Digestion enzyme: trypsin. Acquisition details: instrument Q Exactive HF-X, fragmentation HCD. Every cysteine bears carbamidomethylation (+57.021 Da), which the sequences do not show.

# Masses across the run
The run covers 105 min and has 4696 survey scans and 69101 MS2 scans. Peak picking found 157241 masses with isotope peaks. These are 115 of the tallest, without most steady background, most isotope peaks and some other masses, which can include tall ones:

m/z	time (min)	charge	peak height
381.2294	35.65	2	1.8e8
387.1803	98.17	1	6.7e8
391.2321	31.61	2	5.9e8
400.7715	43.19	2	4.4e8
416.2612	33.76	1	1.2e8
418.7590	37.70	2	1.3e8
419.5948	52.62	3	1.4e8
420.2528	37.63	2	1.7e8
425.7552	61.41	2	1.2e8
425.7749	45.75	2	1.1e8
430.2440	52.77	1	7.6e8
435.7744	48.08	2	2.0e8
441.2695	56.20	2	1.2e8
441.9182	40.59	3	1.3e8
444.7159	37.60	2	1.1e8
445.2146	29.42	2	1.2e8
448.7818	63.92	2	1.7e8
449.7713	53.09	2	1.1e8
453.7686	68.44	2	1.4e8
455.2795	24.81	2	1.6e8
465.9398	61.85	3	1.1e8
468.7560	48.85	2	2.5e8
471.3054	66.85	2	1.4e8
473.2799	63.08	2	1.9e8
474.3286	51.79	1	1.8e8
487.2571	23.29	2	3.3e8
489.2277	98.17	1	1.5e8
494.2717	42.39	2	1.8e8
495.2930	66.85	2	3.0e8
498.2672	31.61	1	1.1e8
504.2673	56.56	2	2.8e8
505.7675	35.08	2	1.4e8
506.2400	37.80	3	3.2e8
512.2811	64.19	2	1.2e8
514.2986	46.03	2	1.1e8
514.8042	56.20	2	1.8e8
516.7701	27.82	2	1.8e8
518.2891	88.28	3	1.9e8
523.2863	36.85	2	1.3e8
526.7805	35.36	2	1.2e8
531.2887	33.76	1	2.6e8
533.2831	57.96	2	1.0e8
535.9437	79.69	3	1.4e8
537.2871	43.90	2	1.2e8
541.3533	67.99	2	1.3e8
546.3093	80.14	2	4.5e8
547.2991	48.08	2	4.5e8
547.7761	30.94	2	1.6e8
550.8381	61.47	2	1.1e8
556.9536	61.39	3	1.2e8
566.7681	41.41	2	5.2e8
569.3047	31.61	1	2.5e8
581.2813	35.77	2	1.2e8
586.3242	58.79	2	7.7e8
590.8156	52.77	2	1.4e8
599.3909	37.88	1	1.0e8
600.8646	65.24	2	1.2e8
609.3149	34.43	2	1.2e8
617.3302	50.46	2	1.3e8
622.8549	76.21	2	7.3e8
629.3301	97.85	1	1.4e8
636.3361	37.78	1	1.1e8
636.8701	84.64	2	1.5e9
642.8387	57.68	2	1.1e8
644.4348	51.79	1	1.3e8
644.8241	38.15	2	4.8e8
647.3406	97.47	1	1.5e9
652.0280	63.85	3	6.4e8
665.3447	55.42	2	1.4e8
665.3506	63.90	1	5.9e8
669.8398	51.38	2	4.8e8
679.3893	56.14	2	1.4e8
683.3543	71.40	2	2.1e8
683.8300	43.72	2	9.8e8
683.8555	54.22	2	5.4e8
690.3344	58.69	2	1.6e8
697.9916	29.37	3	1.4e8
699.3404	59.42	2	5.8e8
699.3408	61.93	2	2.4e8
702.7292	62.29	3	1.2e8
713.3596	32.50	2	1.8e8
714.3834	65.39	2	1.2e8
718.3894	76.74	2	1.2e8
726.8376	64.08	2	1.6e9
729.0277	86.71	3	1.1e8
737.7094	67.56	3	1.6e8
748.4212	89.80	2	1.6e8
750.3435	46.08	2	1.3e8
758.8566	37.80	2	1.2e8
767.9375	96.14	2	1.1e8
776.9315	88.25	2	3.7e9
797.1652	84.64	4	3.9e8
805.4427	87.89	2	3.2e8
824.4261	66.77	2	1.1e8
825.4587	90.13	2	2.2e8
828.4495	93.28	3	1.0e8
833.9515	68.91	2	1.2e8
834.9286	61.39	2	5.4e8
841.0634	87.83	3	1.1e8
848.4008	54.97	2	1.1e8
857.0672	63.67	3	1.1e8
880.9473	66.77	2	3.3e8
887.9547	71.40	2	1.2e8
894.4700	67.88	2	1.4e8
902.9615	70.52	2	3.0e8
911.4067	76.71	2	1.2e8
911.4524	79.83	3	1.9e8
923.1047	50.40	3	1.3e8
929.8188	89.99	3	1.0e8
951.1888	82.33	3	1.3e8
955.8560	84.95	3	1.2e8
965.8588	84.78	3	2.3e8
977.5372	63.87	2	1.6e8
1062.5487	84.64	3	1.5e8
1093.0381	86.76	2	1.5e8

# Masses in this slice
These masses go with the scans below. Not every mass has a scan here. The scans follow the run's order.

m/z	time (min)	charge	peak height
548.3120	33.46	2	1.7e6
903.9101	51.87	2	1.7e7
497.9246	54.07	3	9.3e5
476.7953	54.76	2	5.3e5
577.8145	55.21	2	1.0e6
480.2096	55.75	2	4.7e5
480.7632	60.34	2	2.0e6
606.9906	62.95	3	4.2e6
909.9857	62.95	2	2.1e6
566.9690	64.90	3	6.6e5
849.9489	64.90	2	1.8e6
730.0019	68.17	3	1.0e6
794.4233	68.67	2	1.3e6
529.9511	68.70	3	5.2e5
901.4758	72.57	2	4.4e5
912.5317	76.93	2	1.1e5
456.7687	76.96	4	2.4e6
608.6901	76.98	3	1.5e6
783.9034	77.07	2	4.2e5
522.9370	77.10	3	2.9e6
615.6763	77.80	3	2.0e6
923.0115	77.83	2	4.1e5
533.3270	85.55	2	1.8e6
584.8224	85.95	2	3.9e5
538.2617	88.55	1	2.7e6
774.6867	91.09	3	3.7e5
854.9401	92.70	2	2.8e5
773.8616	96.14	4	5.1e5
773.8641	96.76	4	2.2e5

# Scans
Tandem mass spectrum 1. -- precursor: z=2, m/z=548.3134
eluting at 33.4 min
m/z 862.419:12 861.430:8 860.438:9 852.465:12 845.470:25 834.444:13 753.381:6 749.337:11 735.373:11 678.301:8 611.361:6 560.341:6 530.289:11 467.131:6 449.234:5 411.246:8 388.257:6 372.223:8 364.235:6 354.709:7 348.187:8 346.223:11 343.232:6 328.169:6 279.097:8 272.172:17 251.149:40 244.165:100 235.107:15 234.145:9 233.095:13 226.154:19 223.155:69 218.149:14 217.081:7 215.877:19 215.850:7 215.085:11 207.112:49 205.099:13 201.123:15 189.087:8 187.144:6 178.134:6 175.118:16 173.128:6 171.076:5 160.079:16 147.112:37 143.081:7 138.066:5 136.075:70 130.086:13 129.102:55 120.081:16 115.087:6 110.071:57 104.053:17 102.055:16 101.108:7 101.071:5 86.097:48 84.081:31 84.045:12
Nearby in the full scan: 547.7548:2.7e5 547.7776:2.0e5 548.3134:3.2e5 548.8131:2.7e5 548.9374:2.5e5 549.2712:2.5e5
Marked peaks: {"147.112": "y1", "244.165": "y2", "343.232": "y3", "845.470": "y8", "251.149": "b2", "364.235": "b3", "753.381": "b7", "129.102": "y1-H2O", "130.086": "y1-NH3", "226.154": "y2-H2O", "346.223": "b3-H2O", "735.373": "b7-H2O", "834.444": "b8-H2O", "223.155": "a2", "171.076": "int. ST-H2O", "173.128": "int. TV-CO", "189.087": "int. ST", "201.123": "int. TV", "84.081": "immonium K-NH3", "86.097": "immonium L/I", "101.108": "immonium K", "110.071": "immonium H"}
Best hit: HILNSSTVPK
Chance of being right: 99%
Other contenders: none found

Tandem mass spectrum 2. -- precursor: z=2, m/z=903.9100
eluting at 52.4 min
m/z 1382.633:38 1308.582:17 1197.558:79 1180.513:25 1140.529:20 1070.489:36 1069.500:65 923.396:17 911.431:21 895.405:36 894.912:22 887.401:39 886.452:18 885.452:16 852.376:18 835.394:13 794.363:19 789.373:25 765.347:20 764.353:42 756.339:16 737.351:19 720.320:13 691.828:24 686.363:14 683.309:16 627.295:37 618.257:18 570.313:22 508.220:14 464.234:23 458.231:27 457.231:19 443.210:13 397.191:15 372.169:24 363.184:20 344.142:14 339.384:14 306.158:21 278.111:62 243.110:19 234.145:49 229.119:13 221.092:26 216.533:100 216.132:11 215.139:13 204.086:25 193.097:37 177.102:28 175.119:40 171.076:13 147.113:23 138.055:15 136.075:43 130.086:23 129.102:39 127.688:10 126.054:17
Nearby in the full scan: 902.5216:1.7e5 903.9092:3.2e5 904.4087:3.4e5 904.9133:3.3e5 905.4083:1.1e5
Marked peaks: none
Best hit: none found

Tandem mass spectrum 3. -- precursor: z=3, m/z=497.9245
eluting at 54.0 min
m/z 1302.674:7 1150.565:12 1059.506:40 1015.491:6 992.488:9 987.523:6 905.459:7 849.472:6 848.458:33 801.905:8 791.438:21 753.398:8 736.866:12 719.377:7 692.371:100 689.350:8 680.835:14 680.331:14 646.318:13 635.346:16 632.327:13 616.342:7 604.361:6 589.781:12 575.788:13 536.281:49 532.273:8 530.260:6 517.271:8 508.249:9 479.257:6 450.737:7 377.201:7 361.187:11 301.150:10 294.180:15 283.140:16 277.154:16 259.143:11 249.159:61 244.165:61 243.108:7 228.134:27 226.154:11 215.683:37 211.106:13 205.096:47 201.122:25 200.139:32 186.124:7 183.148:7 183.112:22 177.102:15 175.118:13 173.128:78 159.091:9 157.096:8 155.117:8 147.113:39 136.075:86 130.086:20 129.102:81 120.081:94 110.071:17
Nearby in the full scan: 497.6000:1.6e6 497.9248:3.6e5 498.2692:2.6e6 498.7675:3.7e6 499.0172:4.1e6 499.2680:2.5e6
Marked peaks: {"147.113": "y1", "517.271": "y5", "259.143": "y5++", "616.342": "y6", "753.398": "y7", "377.201": "y7++", "450.737": "y8++", "1015.491": "y9", "508.249": "y9++", "589.781": "y10++", "646.318": "y11++", "201.122": "b2", "129.102": "y1-H2O", "130.086": "y1-NH3", "200.139": "y2-H2O", "183.112": "b2-H2O", "173.128": "a2", "110.071": "immonium H", "120.081": "immonium F", "136.075": "immonium Y"}
Best hit: TVLYDFHVNQGAK
Chance of being right: 99%
Other contenders: none found

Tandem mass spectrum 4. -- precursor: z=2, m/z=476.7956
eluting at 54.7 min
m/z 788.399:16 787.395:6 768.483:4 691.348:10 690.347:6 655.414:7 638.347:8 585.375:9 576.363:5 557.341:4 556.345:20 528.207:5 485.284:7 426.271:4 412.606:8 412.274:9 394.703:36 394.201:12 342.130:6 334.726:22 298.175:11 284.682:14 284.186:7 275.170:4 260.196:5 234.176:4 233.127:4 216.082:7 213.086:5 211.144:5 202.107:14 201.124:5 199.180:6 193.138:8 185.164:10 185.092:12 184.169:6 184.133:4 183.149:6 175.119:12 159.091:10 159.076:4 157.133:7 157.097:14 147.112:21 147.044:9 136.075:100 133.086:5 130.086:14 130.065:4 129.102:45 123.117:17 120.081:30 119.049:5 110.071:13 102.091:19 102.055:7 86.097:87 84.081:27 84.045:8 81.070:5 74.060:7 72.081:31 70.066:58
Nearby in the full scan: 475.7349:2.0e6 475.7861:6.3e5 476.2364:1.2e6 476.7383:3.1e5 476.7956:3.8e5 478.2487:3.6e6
Marked peaks: {"147.112": "y1", "556.345": "y5", "655.414": "y6", "211.144": "b2", "298.175": "b3", "129.102": "y1-H2O", "130.086": "y1-NH3", "201.124": "y2-NH3", "183.149": "a2", "70.066": "immonium P", "72.081": "immonium V", "84.045": "immonium Q-NH3", "84.081": "immonium K-NH3", "86.097": "immonium L/I"}
Best hit: LPSVPQIAK
Chance of being right: 35%
Other contenders: PSIPAVQLK - 15%; SPIVPALAGK - 5%

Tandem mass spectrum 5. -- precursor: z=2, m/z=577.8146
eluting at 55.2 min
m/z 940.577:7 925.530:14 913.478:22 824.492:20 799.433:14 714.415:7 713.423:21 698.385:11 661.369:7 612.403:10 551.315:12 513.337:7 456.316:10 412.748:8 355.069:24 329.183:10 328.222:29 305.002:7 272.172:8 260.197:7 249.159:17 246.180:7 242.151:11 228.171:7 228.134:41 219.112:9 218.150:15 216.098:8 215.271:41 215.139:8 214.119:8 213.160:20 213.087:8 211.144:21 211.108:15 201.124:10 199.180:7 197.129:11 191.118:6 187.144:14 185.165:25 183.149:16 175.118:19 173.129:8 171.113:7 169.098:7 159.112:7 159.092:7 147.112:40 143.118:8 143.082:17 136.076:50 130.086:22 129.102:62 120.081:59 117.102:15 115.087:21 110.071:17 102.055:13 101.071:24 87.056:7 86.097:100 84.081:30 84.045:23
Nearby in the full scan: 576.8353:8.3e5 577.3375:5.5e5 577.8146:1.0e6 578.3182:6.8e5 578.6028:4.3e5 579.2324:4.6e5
Marked peaks: {"147.112": "y1", "218.150": "y2", "551.315": "y5", "698.385": "y6", "799.433": "y7", "913.478": "y8", "143.082": "b2", "242.151": "b3", "129.102": "y1-H2O", "130.086": "y1-NH3", "201.124": "y2-NH3", "115.087": "a2", "84.081": "immonium K-NH3", "86.097": "immonium L/I", "87.056": "immonium N", "120.081": "immonium F", "136.076": "immonium Y"}
Best hit: AAVNTFGYIAK
Chance of being right: 99%
Other contenders: none found

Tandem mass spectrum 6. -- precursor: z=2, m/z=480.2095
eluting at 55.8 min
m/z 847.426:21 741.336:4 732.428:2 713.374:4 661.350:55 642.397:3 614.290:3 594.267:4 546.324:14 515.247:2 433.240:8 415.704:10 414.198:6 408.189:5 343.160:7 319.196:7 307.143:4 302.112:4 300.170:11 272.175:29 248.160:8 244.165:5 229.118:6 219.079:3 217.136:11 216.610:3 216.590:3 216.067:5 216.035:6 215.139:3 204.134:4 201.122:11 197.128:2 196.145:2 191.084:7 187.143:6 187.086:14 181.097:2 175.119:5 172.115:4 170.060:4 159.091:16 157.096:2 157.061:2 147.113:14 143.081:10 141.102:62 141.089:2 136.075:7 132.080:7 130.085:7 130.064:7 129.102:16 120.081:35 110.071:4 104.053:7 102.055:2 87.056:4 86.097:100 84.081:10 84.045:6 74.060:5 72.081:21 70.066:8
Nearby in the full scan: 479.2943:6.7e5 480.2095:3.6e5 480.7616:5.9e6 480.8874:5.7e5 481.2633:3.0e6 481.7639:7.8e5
Marked peaks: {"147.113": "y1", "307.143": "y2", "408.189": "y3", "594.267": "y4", "741.336": "y5", "219.079": "b2", "129.102": "y1-H2O", "130.085": "y1-NH3", "191.084": "a2", "74.060": "immonium T", "84.081": "immonium K-NH3", "104.053": "immonium M", "120.081": "immonium F", "159.091": "immonium W"}
Best hit: SMFWTCK
Chance of being right: 80%
Other contenders: none found

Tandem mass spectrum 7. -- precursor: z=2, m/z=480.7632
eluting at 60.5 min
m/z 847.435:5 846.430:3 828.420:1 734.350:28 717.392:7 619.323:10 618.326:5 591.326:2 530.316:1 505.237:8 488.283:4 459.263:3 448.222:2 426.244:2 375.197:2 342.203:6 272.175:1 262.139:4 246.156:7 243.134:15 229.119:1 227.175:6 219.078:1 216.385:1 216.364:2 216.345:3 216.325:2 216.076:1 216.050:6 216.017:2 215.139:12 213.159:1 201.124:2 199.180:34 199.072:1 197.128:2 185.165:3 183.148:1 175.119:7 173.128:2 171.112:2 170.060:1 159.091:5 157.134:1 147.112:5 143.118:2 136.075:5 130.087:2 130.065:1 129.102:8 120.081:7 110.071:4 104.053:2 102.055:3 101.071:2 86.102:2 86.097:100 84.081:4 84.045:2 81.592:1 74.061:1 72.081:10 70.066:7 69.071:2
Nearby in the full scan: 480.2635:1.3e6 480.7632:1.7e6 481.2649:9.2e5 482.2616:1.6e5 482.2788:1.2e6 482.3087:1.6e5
Marked peaks: {"175.119": "y1", "246.156": "y2", "375.197": "y3", "488.283": "y4", "619.323": "y5", "734.350": "y6", "847.435": "y7", "227.175": "b2", "342.203": "b3", "199.180": "a2", "201.124": "int. ID-CO", "215.139": "int. LE-CO", "229.119": "int. ID", "243.134": "int. LE", "84.045": "immonium E-H2O", "86.097": "immonium L/I", "102.055": "immonium E", "104.053": "immonium M"}
Best hit: LIDMLEAR
Chance of being right: 99%
Other contenders: none found

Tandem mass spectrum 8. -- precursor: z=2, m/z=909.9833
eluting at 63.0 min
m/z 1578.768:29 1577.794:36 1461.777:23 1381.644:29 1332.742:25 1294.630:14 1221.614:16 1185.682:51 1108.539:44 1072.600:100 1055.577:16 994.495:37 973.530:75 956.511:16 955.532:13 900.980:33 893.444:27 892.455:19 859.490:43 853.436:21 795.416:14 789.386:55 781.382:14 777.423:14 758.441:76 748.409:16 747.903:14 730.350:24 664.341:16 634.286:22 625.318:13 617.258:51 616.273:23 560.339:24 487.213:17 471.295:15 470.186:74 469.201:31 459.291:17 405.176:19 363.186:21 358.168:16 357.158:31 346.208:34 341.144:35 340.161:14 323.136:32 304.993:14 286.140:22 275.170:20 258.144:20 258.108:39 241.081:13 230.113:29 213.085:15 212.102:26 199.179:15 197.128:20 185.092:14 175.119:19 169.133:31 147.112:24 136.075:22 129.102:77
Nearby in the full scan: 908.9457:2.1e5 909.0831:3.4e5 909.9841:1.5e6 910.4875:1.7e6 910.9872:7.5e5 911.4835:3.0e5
Marked peaks: {"147.112": "y1", "275.170": "y2", "346.208": "y3", "459.291": "y4", "560.339": "y5", "758.441": "y7", "859.490": "y8", "973.530": "y9", "1072.600": "y10", "1185.682": "y11", "1332.742": "y12", "1461.777": "y13", "795.416": "y14++", "230.113": "b2", "358.168": "b3", "487.213": "b4", "634.286": "b5", "129.102": "y1-H2O", "258.144": "y2-NH3", "955.532": "y9-H2O", "956.511": "y9-NH3", "1055.577": "y10-NH3", "212.102": "b2-H2O", "213.085": "b2-NH3", "340.161": "b3-H2O", "341.144": "b3-NH3", "469.201": "b4-H2O", "470.186": "b4-NH3", "616.273": "b5-H2O", "617.258": "b5-NH3", "730.350": "b6-NH3", "900.980": "precursor-H2O++", "258.108": "int. QE", "405.176": "int. QEF"}
Best hit: QTQEFIVNTPTTLAQK
Chance of being right: 99%
Other contenders: none found

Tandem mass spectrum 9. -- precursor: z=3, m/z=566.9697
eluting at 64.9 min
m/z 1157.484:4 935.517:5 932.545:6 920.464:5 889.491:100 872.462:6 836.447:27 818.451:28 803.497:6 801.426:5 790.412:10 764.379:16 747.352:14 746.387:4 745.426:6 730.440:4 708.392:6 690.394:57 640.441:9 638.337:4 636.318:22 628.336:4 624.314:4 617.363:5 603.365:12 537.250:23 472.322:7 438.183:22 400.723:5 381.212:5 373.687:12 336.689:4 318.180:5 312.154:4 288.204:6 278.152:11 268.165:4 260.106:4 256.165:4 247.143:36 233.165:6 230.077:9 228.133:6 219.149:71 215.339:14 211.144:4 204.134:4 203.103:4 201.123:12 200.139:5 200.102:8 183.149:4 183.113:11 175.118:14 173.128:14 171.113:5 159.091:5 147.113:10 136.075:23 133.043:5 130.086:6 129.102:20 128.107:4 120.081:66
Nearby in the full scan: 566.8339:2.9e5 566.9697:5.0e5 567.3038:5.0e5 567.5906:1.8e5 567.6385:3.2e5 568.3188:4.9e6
Marked peaks: {"147.113": "y1", "278.152": "y2", "438.183": "y3", "537.250": "y4", "636.318": "y5", "764.379": "y6", "920.464": "y8", "211.144": "b2", "708.392": "b7", "836.447": "b9", "935.517": "b10", "129.102": "y1-H2O", "130.086": "y1-NH3", "747.352": "y6-NH3", "183.149": "a2", "228.133": "int. AGV", "133.043": "immonium C(cam)"}
Best hit: IPTPPTTAGVQVVCMK
Chance of being right: 99%
Other contenders: none found

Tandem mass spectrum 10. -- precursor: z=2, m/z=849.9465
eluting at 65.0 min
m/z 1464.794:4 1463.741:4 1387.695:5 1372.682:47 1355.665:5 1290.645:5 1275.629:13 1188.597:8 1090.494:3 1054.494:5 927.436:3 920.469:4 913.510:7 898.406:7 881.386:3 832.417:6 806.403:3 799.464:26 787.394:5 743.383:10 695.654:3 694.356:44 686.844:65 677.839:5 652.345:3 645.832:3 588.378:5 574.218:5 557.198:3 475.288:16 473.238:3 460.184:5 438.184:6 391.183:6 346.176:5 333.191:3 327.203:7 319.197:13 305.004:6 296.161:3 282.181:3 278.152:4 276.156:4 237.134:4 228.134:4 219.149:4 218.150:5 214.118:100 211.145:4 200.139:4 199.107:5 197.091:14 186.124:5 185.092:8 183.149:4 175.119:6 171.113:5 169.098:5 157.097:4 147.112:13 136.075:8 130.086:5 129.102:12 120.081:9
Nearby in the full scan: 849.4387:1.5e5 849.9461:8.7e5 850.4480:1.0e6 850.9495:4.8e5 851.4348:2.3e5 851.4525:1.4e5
The same neutral mass as scan 9, at another charge and at about the same time. Recurring here: that scan's b2, y1, y2, y3 and y8.
Marked peaks: {"147.112": "y1", "278.152": "y2", "438.184": "y3", "920.469": "y8", "1290.645": "y12", "645.832": "y12++", "1387.695": "y13", "694.356": "y13++", "211.145": "b2", "129.102": "y1-H2O", "130.086": "y1-NH3", "183.149": "a2"}
Best hit: IPTPPTTAGVQVVCMK
Chance of being right: 90%
Other contenders: none found

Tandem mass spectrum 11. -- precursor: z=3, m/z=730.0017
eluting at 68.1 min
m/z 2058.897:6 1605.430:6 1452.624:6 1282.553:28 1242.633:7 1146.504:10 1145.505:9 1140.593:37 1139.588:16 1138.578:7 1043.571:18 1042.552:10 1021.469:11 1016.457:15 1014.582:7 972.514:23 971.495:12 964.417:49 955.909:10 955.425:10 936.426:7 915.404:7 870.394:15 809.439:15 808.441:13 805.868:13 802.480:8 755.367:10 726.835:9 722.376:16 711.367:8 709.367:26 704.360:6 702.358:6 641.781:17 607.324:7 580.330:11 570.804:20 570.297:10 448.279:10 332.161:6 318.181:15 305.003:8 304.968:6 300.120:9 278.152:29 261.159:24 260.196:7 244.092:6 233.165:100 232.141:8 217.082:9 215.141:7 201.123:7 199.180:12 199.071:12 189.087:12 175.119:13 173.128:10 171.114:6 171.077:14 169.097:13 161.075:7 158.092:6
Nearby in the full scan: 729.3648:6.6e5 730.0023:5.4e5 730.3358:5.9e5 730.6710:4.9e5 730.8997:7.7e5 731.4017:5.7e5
Marked peaks: {"278.152": "y2", "755.367": "y6", "915.404": "y7", "1016.457": "y8", "1145.505": "y9", "1282.553": "y10", "641.781": "y10++", "726.835": "y12++", "805.868": "y14++", "870.394": "y15++", "964.417": "y17++", "261.159": "b2", "318.181": "b3", "955.909": "b17++", "955.425": "y17-H2O++", "233.165": "a2", "171.114": "int. LG", "173.128": "int. SI-CO", "189.087": "int. ES-CO", "199.071": "int. ES-H2O", "201.123": "int. SI", "217.082": "int. ES", "332.161": "int. SIM", "1146.504": "y9 M+1"}
Best hit: FLGMESAGIHETCYNSIMK
Chance of being right: 99%
Other contenders: none found

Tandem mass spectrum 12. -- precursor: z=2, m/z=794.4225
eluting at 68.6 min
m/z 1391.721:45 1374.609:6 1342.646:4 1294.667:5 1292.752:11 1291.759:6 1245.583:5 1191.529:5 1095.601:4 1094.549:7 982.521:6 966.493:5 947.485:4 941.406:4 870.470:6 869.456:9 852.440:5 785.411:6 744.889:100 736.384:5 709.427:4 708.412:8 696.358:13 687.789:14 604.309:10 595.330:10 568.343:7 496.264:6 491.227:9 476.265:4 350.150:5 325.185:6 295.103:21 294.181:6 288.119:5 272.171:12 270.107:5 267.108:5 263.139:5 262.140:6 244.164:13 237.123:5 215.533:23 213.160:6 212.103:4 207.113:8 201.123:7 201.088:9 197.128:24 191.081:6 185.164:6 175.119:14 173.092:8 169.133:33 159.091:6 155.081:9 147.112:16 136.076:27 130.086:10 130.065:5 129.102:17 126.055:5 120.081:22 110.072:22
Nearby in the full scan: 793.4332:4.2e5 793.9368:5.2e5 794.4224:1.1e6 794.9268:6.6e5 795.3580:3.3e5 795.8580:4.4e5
Marked peaks: {"147.112": "y1", "262.140": "y2", "476.265": "y4", "852.440": "y7", "1094.549": "y9", "604.309": "y10++", "1294.667": "y11", "1391.721": "y12", "696.358": "y12++", "744.889": "y13++", "197.128": "b2", "294.181": "b3", "129.102": "y1-H2O", "130.086": "y1-NH3", "736.384": "y13-NH3++", "966.493": "b9-H2O", "169.133": "a2", "785.411": "precursor-H2O++", "201.123": "int. SI", "491.227": "int. NQFT", "120.081": "immonium F"}
Best hit: VPPSINQFTQTLDK
Chance of being right: 99%
Other contenders: none found

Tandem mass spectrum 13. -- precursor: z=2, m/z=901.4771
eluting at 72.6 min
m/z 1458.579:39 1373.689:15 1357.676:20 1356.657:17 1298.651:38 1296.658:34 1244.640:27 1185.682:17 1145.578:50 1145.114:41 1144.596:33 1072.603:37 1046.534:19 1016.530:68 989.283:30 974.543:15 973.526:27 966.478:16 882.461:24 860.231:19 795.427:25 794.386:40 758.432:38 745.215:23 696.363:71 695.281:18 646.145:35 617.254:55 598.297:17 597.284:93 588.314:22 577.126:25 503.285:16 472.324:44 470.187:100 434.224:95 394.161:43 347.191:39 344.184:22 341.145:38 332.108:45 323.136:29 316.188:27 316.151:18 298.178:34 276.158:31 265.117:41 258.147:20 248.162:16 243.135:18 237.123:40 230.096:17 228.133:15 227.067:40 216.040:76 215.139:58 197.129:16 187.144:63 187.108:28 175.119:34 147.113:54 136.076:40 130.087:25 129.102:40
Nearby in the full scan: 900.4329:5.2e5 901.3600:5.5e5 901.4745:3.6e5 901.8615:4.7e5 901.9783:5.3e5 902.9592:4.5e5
Against scan 8, this peptide measures about 17.01 Da lighter. Recurring here: scan 8's y1, y7, y9, y10, y11 and y14++.
Marked peaks: {"147.113": "y1", "758.432": "y7", "973.526": "y9", "1072.603": "y10", "1185.682": "y11", "795.427": "y14++", "341.145": "b3", "470.187": "b4", "617.254": "b5", "129.102": "y1-H2O", "130.087": "y1-NH3", "258.147": "y2-NH3", "323.136": "b3-H2O", "298.178": "int. TTL-H2O", "316.188": "int. TTL"}
Best hit: (pyro)-QTQEFIVNTPTTLAQK
Chance of being right: 90%
Other contenders: none found

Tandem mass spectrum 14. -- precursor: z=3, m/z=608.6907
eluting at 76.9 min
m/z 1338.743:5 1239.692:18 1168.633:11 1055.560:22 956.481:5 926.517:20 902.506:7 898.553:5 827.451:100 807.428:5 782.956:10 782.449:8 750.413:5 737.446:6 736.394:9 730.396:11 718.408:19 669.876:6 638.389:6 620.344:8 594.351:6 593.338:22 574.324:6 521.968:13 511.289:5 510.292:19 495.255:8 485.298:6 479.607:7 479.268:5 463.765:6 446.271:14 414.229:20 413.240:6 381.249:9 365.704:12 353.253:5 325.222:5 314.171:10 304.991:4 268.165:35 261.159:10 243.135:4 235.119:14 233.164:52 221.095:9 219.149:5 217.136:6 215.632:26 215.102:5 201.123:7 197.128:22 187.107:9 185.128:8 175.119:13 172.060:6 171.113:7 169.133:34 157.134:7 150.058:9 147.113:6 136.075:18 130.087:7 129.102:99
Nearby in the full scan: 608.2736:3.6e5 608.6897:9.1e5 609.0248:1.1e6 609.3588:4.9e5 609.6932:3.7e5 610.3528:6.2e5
Marked peaks: {"175.119": "y1", "446.271": "y4", "593.338": "y5", "730.396": "y6", "365.704": "y6++", "827.451": "y7", "414.229": "y7++", "926.517": "y8", "463.765": "y8++", "1055.560": "y9", "1168.633": "y10", "1239.692": "y11", "620.344": "y11++", "1338.743": "y12", "669.876": "y12++", "718.408": "y13++", "782.449": "y14++", "521.968": "y14+++", "261.159": "b2", "898.553": "b8", "233.164": "a2", "157.134": "int. AL-CO", "169.133": "int. PV-CO", "171.113": "int. VA", "185.128": "int. AL", "197.128": "int. PV", "201.123": "int. SL", "235.119": "int. PH", "243.135": "int. LE", "268.165": "int. PVA", "314.171": "int. ALE", "325.222": "int. KPV", "381.249": "int. PVAL", "413.240": "int. VALE", "510.292": "int. PVALE", "782.956": "y14++ M+1"}
Best hit: FIKPVALEVPHFASLR
Chance of being right: 99%
Other contenders: none found

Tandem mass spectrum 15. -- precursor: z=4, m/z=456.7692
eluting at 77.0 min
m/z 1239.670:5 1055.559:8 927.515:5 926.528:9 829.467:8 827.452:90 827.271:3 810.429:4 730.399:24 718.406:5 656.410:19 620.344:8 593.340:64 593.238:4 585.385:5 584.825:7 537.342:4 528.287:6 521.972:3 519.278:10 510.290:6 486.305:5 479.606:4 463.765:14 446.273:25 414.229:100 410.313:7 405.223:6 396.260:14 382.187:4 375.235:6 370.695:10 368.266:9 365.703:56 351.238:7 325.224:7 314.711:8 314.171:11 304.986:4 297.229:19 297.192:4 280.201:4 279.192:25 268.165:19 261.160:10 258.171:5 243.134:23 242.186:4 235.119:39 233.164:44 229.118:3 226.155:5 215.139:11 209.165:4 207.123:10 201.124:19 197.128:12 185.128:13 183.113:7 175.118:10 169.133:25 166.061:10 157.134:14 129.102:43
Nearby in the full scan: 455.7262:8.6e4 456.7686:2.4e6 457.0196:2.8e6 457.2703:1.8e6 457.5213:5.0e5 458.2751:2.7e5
Same neutral mass as scan 14, in a different charge state and at about the same time. The peaks in common include that scan's y7++, y8, y8++, y9, y11, y11++, y13++ and y14+++.
Marked peaks: {"175.118": "y1", "375.235": "y3", "446.273": "y4", "593.340": "y5", "730.399": "y6", "365.703": "y6++", "827.452": "y7", "414.229": "y7++", "926.528": "y8", "463.765": "y8++", "1055.559": "y9", "528.287": "y9++", "584.825": "y10++", "1239.670": "y11", "620.344": "y11++", "718.406": "y13++", "521.972": "y14+++", "261.160": "b2", "486.305": "b4", "656.410": "b6", "810.429": "y7-NH3", "405.223": "y7-H2O++", "519.278": "y9-H2O++", "233.164": "a2", "157.134": "int. AL-CO", "169.133": "int. PV-CO", "183.113": "int. SL-H2O", "185.128": "int. AL", "197.128": "int. PV", "201.124": "int. SL", "207.123": "int. PH-CO", "215.139": "int. LE-CO", "226.155": "int. KP", "229.118": "int. EV", "235.119": "int. PH", "242.186": "int. IK", "243.134": "int. LE", "268.165": "int. PVA", "314.171": "int. ALE", "325.224": "int. KPV", "382.187": "int. PHF", "396.260": "int. KPVA", "510.290": "int. PVALE"}
Best hit: FIKPVALEVPHFASLR
Chance of being right: 99%
Other contenders: none found

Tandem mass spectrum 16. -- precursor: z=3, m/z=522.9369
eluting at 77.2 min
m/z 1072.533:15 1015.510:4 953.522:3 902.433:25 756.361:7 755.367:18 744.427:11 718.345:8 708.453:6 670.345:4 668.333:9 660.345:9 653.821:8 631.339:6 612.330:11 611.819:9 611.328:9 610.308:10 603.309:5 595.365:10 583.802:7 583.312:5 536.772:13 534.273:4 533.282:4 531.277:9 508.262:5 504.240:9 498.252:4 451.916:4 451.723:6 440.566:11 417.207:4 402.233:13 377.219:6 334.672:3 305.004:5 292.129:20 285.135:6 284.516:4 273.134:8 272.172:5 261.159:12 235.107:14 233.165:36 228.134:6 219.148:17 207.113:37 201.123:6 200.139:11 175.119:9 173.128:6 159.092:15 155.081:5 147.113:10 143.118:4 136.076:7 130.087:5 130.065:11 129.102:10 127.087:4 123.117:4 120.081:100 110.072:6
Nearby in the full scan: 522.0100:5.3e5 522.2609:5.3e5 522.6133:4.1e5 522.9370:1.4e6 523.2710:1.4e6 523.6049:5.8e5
Marked peaks: {"147.113": "y1", "402.233": "y4", "531.277": "y5", "668.333": "y6", "334.672": "y6++", "755.367": "y7", "902.433": "y8", "451.723": "y8++", "1015.510": "y9", "508.262": "y9++", "1072.533": "y10", "536.772": "y10++", "610.308": "y11++", "653.821": "y12++", "261.159": "b2", "129.102": "y1-H2O", "130.087": "y1-NH3", "718.345": "y13-H2O++", "534.273": "b5-H2O", "233.165": "a2", "127.087": "int. GP-CO", "155.081": "int. GP", "207.113": "int. FS-CO", "235.107": "int. FS", "292.129": "int. SFG", "110.072": "immonium H", "120.081": "immonium F"}
Best hit: IFSFGLFSHEGPTK
Chance of being right: 99%
Other contenders: none found

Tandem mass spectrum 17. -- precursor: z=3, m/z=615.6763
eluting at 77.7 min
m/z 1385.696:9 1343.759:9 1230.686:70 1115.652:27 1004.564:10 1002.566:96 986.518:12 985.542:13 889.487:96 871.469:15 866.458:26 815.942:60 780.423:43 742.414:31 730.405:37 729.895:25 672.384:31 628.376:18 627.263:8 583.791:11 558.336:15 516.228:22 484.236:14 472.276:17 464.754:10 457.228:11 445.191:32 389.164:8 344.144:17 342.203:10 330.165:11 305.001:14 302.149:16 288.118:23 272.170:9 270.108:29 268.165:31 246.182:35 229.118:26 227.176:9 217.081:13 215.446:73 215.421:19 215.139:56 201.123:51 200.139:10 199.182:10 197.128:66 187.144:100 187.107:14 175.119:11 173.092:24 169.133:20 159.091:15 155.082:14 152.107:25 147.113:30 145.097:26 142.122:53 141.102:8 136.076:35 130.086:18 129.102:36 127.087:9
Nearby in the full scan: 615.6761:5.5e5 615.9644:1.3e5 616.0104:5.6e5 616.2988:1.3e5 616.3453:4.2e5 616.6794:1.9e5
Marked peaks: {"147.113": "y1", "246.182": "y2", "472.276": "y4", "628.376": "y5", "742.414": "y6", "889.487": "y7", "1002.566": "y8", "1115.652": "y9", "558.336": "y9++", "1230.686": "y10", "1343.759": "y11", "672.384": "y11++", "729.895": "y12++", "780.423": "y13++", "815.942": "y14++", "866.458": "y15++", "215.139": "b2", "129.102": "y1-H2O", "130.086": "y1-NH3", "871.469": "y7-H2O", "985.542": "y8-NH3", "197.128": "b2-H2O", "268.165": "b3-H2O", "484.236": "b5-H2O", "187.144": "a2", "145.097": "int. TA-CO", "155.082": "int. TA-H2O", "173.092": "int. TA", "199.182": "int. II-CO", "201.123": "int. DI-CO", "217.081": "int. TD", "227.176": "int. II", "229.118": "int. DI", "270.108": "int. ATD-H2O", "288.118": "int. ATD", "330.165": "int. TDI", "342.203": "int. IDI", "344.144": "int. DID", "389.164": "int. TATD", "445.191": "int. TDID", "457.228": "int. DIDI"}
Best hit: LTATDIDIIFNRPEVK
Chance of being right: 99%
Other contenders: none found

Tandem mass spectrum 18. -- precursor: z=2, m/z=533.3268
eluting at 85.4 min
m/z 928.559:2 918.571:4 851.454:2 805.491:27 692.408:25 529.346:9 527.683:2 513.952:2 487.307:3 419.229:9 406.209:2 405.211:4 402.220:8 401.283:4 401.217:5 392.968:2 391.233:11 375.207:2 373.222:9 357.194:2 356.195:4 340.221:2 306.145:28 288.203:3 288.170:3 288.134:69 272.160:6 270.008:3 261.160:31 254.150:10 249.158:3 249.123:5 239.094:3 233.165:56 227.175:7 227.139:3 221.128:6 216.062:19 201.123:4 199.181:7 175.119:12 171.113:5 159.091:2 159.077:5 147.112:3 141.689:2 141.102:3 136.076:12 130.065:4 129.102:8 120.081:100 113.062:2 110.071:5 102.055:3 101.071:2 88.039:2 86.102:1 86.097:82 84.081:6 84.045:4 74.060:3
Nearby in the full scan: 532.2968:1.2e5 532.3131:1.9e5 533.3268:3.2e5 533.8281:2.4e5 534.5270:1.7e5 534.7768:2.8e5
Marked peaks: {"175.119": "y1", "288.203": "y2", "401.283": "y3", "529.346": "y4", "692.408": "y5", "805.491": "y6", "918.571": "y7", "261.160": "b2", "233.165": "a2", "199.181": "int. LI-CO", "227.175": "int. LI", "405.211": "int. IYQ", "84.045": "immonium Q-NH3", "86.097": "immonium L/I", "101.071": "immonium Q", "120.081": "immonium F", "136.076": "immonium Y"}
Best hit: FLIYQILR
Chance of being right: 98%
Other contenders: none found

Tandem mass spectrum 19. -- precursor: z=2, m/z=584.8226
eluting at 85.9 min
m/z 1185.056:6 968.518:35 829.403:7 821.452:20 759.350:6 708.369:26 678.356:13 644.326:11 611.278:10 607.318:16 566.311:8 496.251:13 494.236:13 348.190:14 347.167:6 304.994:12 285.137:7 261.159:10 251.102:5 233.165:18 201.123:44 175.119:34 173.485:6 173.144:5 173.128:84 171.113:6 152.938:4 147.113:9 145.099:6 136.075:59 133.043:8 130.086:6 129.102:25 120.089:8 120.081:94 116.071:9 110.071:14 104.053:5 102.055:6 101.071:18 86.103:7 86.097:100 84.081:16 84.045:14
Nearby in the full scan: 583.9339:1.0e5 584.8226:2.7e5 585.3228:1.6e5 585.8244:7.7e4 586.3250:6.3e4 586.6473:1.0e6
Marked peaks: {"175.119": "y1", "347.167": "y3", "494.236": "y4", "607.318": "y5", "708.369": "y6", "821.452": "y7", "968.518": "y8", "201.123": "b2", "348.190": "b3", "173.128": "a2", "233.165": "int. FL-CO", "261.159": "int. FL", "86.097": "immonium L/I", "120.081": "immonium F"}
Best hit: TVFLTLFGDR
Chance of being right: 99%
Other contenders: none found

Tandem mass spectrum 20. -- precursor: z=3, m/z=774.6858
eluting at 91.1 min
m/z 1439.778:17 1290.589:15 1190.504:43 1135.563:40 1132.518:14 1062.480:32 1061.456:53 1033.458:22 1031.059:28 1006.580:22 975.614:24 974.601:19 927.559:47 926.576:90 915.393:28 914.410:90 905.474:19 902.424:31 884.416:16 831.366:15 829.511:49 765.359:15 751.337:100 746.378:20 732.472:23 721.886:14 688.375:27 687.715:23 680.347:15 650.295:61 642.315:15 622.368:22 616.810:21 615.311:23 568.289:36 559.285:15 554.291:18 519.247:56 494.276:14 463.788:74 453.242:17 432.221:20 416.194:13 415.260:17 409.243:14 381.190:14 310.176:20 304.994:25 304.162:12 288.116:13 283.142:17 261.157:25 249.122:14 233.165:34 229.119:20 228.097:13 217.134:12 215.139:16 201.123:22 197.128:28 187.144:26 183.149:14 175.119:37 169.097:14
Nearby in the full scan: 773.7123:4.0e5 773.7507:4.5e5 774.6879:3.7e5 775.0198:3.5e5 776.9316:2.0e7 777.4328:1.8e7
Marked peaks: {"175.119": "y1", "304.162": "y2", "432.221": "y3", "519.247": "y4", "650.295": "y5", "751.337": "y6", "914.410": "y7", "1061.456": "y8", "1190.504": "y9", "615.311": "b6", "902.424": "b9", "1033.458": "b10", "1132.518": "b11", "228.097": "b3-H2O", "884.416": "b9-H2O", "288.116": "int. TDA"}
Best hit: SSAQQLTDAMVEFYTMSQER
Chance of being right: 99%
Other contenders: none found

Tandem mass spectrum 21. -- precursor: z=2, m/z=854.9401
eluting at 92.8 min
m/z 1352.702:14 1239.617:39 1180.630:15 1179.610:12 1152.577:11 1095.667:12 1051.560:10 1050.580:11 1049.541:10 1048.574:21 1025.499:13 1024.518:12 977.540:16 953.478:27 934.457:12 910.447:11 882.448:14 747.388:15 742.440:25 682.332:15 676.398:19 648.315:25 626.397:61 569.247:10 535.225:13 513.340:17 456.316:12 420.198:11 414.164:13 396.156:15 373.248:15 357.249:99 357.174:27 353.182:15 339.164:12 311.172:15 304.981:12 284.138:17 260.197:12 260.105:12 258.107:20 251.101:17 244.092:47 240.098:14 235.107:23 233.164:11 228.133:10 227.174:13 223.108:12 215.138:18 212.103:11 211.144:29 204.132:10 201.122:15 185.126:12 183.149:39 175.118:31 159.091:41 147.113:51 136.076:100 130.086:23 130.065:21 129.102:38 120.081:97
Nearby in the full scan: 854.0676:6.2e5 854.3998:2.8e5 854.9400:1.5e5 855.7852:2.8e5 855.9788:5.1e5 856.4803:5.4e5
Marked peaks: {"175.118": "y1", "569.247": "y4", "682.332": "y5", "882.448": "y7", "953.478": "y8", "1024.518": "y9", "1152.577": "y10", "1239.617": "y11", "1352.702": "y12", "244.092": "b2", "357.174": "b3", "339.164": "b3-H2O", "136.076": "immonium Y"}
Best hit: ENIISQAASILACYR
Chance of being right: 99%
Other contenders: none found

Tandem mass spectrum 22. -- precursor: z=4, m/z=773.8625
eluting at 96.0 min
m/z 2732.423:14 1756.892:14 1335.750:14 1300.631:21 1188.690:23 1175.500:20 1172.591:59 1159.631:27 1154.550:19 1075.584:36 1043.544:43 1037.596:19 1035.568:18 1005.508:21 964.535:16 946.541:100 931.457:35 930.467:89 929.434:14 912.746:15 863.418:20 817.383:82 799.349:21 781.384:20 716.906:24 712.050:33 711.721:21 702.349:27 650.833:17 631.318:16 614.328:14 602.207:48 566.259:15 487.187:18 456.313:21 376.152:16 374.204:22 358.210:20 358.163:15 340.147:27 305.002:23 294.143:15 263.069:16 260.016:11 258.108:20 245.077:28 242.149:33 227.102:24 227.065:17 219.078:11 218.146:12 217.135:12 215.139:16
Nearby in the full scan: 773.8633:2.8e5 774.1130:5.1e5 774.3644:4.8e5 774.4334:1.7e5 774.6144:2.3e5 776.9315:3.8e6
Marked peaks: {"631.318": "y5", "702.349": "y6", "817.383": "y7", "930.467": "y8", "1043.544": "y9", "1172.591": "y10", "1300.631": "y11", "650.833": "y11++", "781.384": "y20+++", "863.418": "y22+++", "245.077": "b2", "358.163": "b3", "227.065": "b2-H2O", "340.147": "b3-H2O", "487.187": "b4-H2O", "602.207": "b5-H2O", "242.149": "int. IQ", "258.108": "int. QE", "263.069": "int. M(ox)D", "376.152": "int. DLM(ox)"}
Best hit: EDLM(ox)DMFSVHTVEEIQELLDAHEAFK
Chance of being right: 75%
Other contenders: EDLMDM(ox)FSVHTVEEIQELLDAHEAFK - 15%

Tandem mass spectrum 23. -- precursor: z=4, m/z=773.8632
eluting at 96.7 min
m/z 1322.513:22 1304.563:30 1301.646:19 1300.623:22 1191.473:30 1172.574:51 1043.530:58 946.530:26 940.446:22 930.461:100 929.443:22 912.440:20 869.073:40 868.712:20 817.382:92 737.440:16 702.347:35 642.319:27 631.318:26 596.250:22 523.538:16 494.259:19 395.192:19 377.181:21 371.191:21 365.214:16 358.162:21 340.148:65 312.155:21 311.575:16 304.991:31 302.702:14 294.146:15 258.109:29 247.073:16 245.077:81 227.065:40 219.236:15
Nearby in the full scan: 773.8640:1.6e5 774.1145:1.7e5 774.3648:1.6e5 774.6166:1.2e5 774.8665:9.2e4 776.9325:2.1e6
Marked peaks: {"365.214": "y3", "494.259": "y4", "631.318": "y5", "702.347": "y6", "817.382": "y7", "930.461": "y8", "1172.574": "y10", "912.440": "y23+++", "245.077": "b2", "358.162": "b3", "1322.513": "b11", "642.319": "y11-NH3++", "227.065": "b2-H2O", "340.148": "b3-H2O", "247.073": "int. MD", "258.109": "int. QE", "371.191": "int. EIQ"}
Best hit: EDLMDM(ox)FSVHTVEEIQELLDAHEAFK
Chance of being right: 70%
Other contenders: EDLM(ox)DMFSVHTVEEIQELLDAHEAFK - 15%

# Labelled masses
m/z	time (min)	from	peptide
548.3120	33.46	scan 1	HILNSSTVPK
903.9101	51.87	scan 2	unassigned
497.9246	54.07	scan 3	TVLYDFHVNQGAK
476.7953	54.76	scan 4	LPSVPQIAK (only a guess)
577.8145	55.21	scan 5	AAVNTFGYIAK
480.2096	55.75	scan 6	SMFWTCK (uncertain)
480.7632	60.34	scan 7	LIDMLEAR
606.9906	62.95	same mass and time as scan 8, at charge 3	QTQEFIVNTPTTLAQK
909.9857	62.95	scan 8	QTQEFIVNTPTTLAQK
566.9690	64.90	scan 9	IPTPPTTAGVQVVCMK
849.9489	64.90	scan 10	IPTPPTTAGVQVVCMK
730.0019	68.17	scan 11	FLGMESAGIHETCYNSIMK
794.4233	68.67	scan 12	VPPSINQFTQTLDK
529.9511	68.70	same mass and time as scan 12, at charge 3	VPPSINQFTQTLDK
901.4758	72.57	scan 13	(pyro)-QTQEFIVNTPTTLAQK
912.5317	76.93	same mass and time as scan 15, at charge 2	FIKPVALEVPHFASLR
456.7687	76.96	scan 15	FIKPVALEVPHFASLR
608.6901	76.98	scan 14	FIKPVALEVPHFASLR
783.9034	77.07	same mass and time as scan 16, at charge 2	IFSFGLFSHEGPTK
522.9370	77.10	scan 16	IFSFGLFSHEGPTK
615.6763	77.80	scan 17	LTATDIDIIFNRPEVK
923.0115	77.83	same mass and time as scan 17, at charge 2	LTATDIDIIFNRPEVK
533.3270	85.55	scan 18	FLIYQILR
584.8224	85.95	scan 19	TVFLTLFGDR
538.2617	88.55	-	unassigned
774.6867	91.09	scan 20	SSAQQLTDAMVEFYTMSQER
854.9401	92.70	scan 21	ENIISQAASILACYR
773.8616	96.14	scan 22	EDLM(ox)DMFSVHTVEEIQELLDAHEAFK (site uncertain)
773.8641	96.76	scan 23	EDLMDM(ox)FSVHTVEEIQELLDAHEAFK (site uncertain)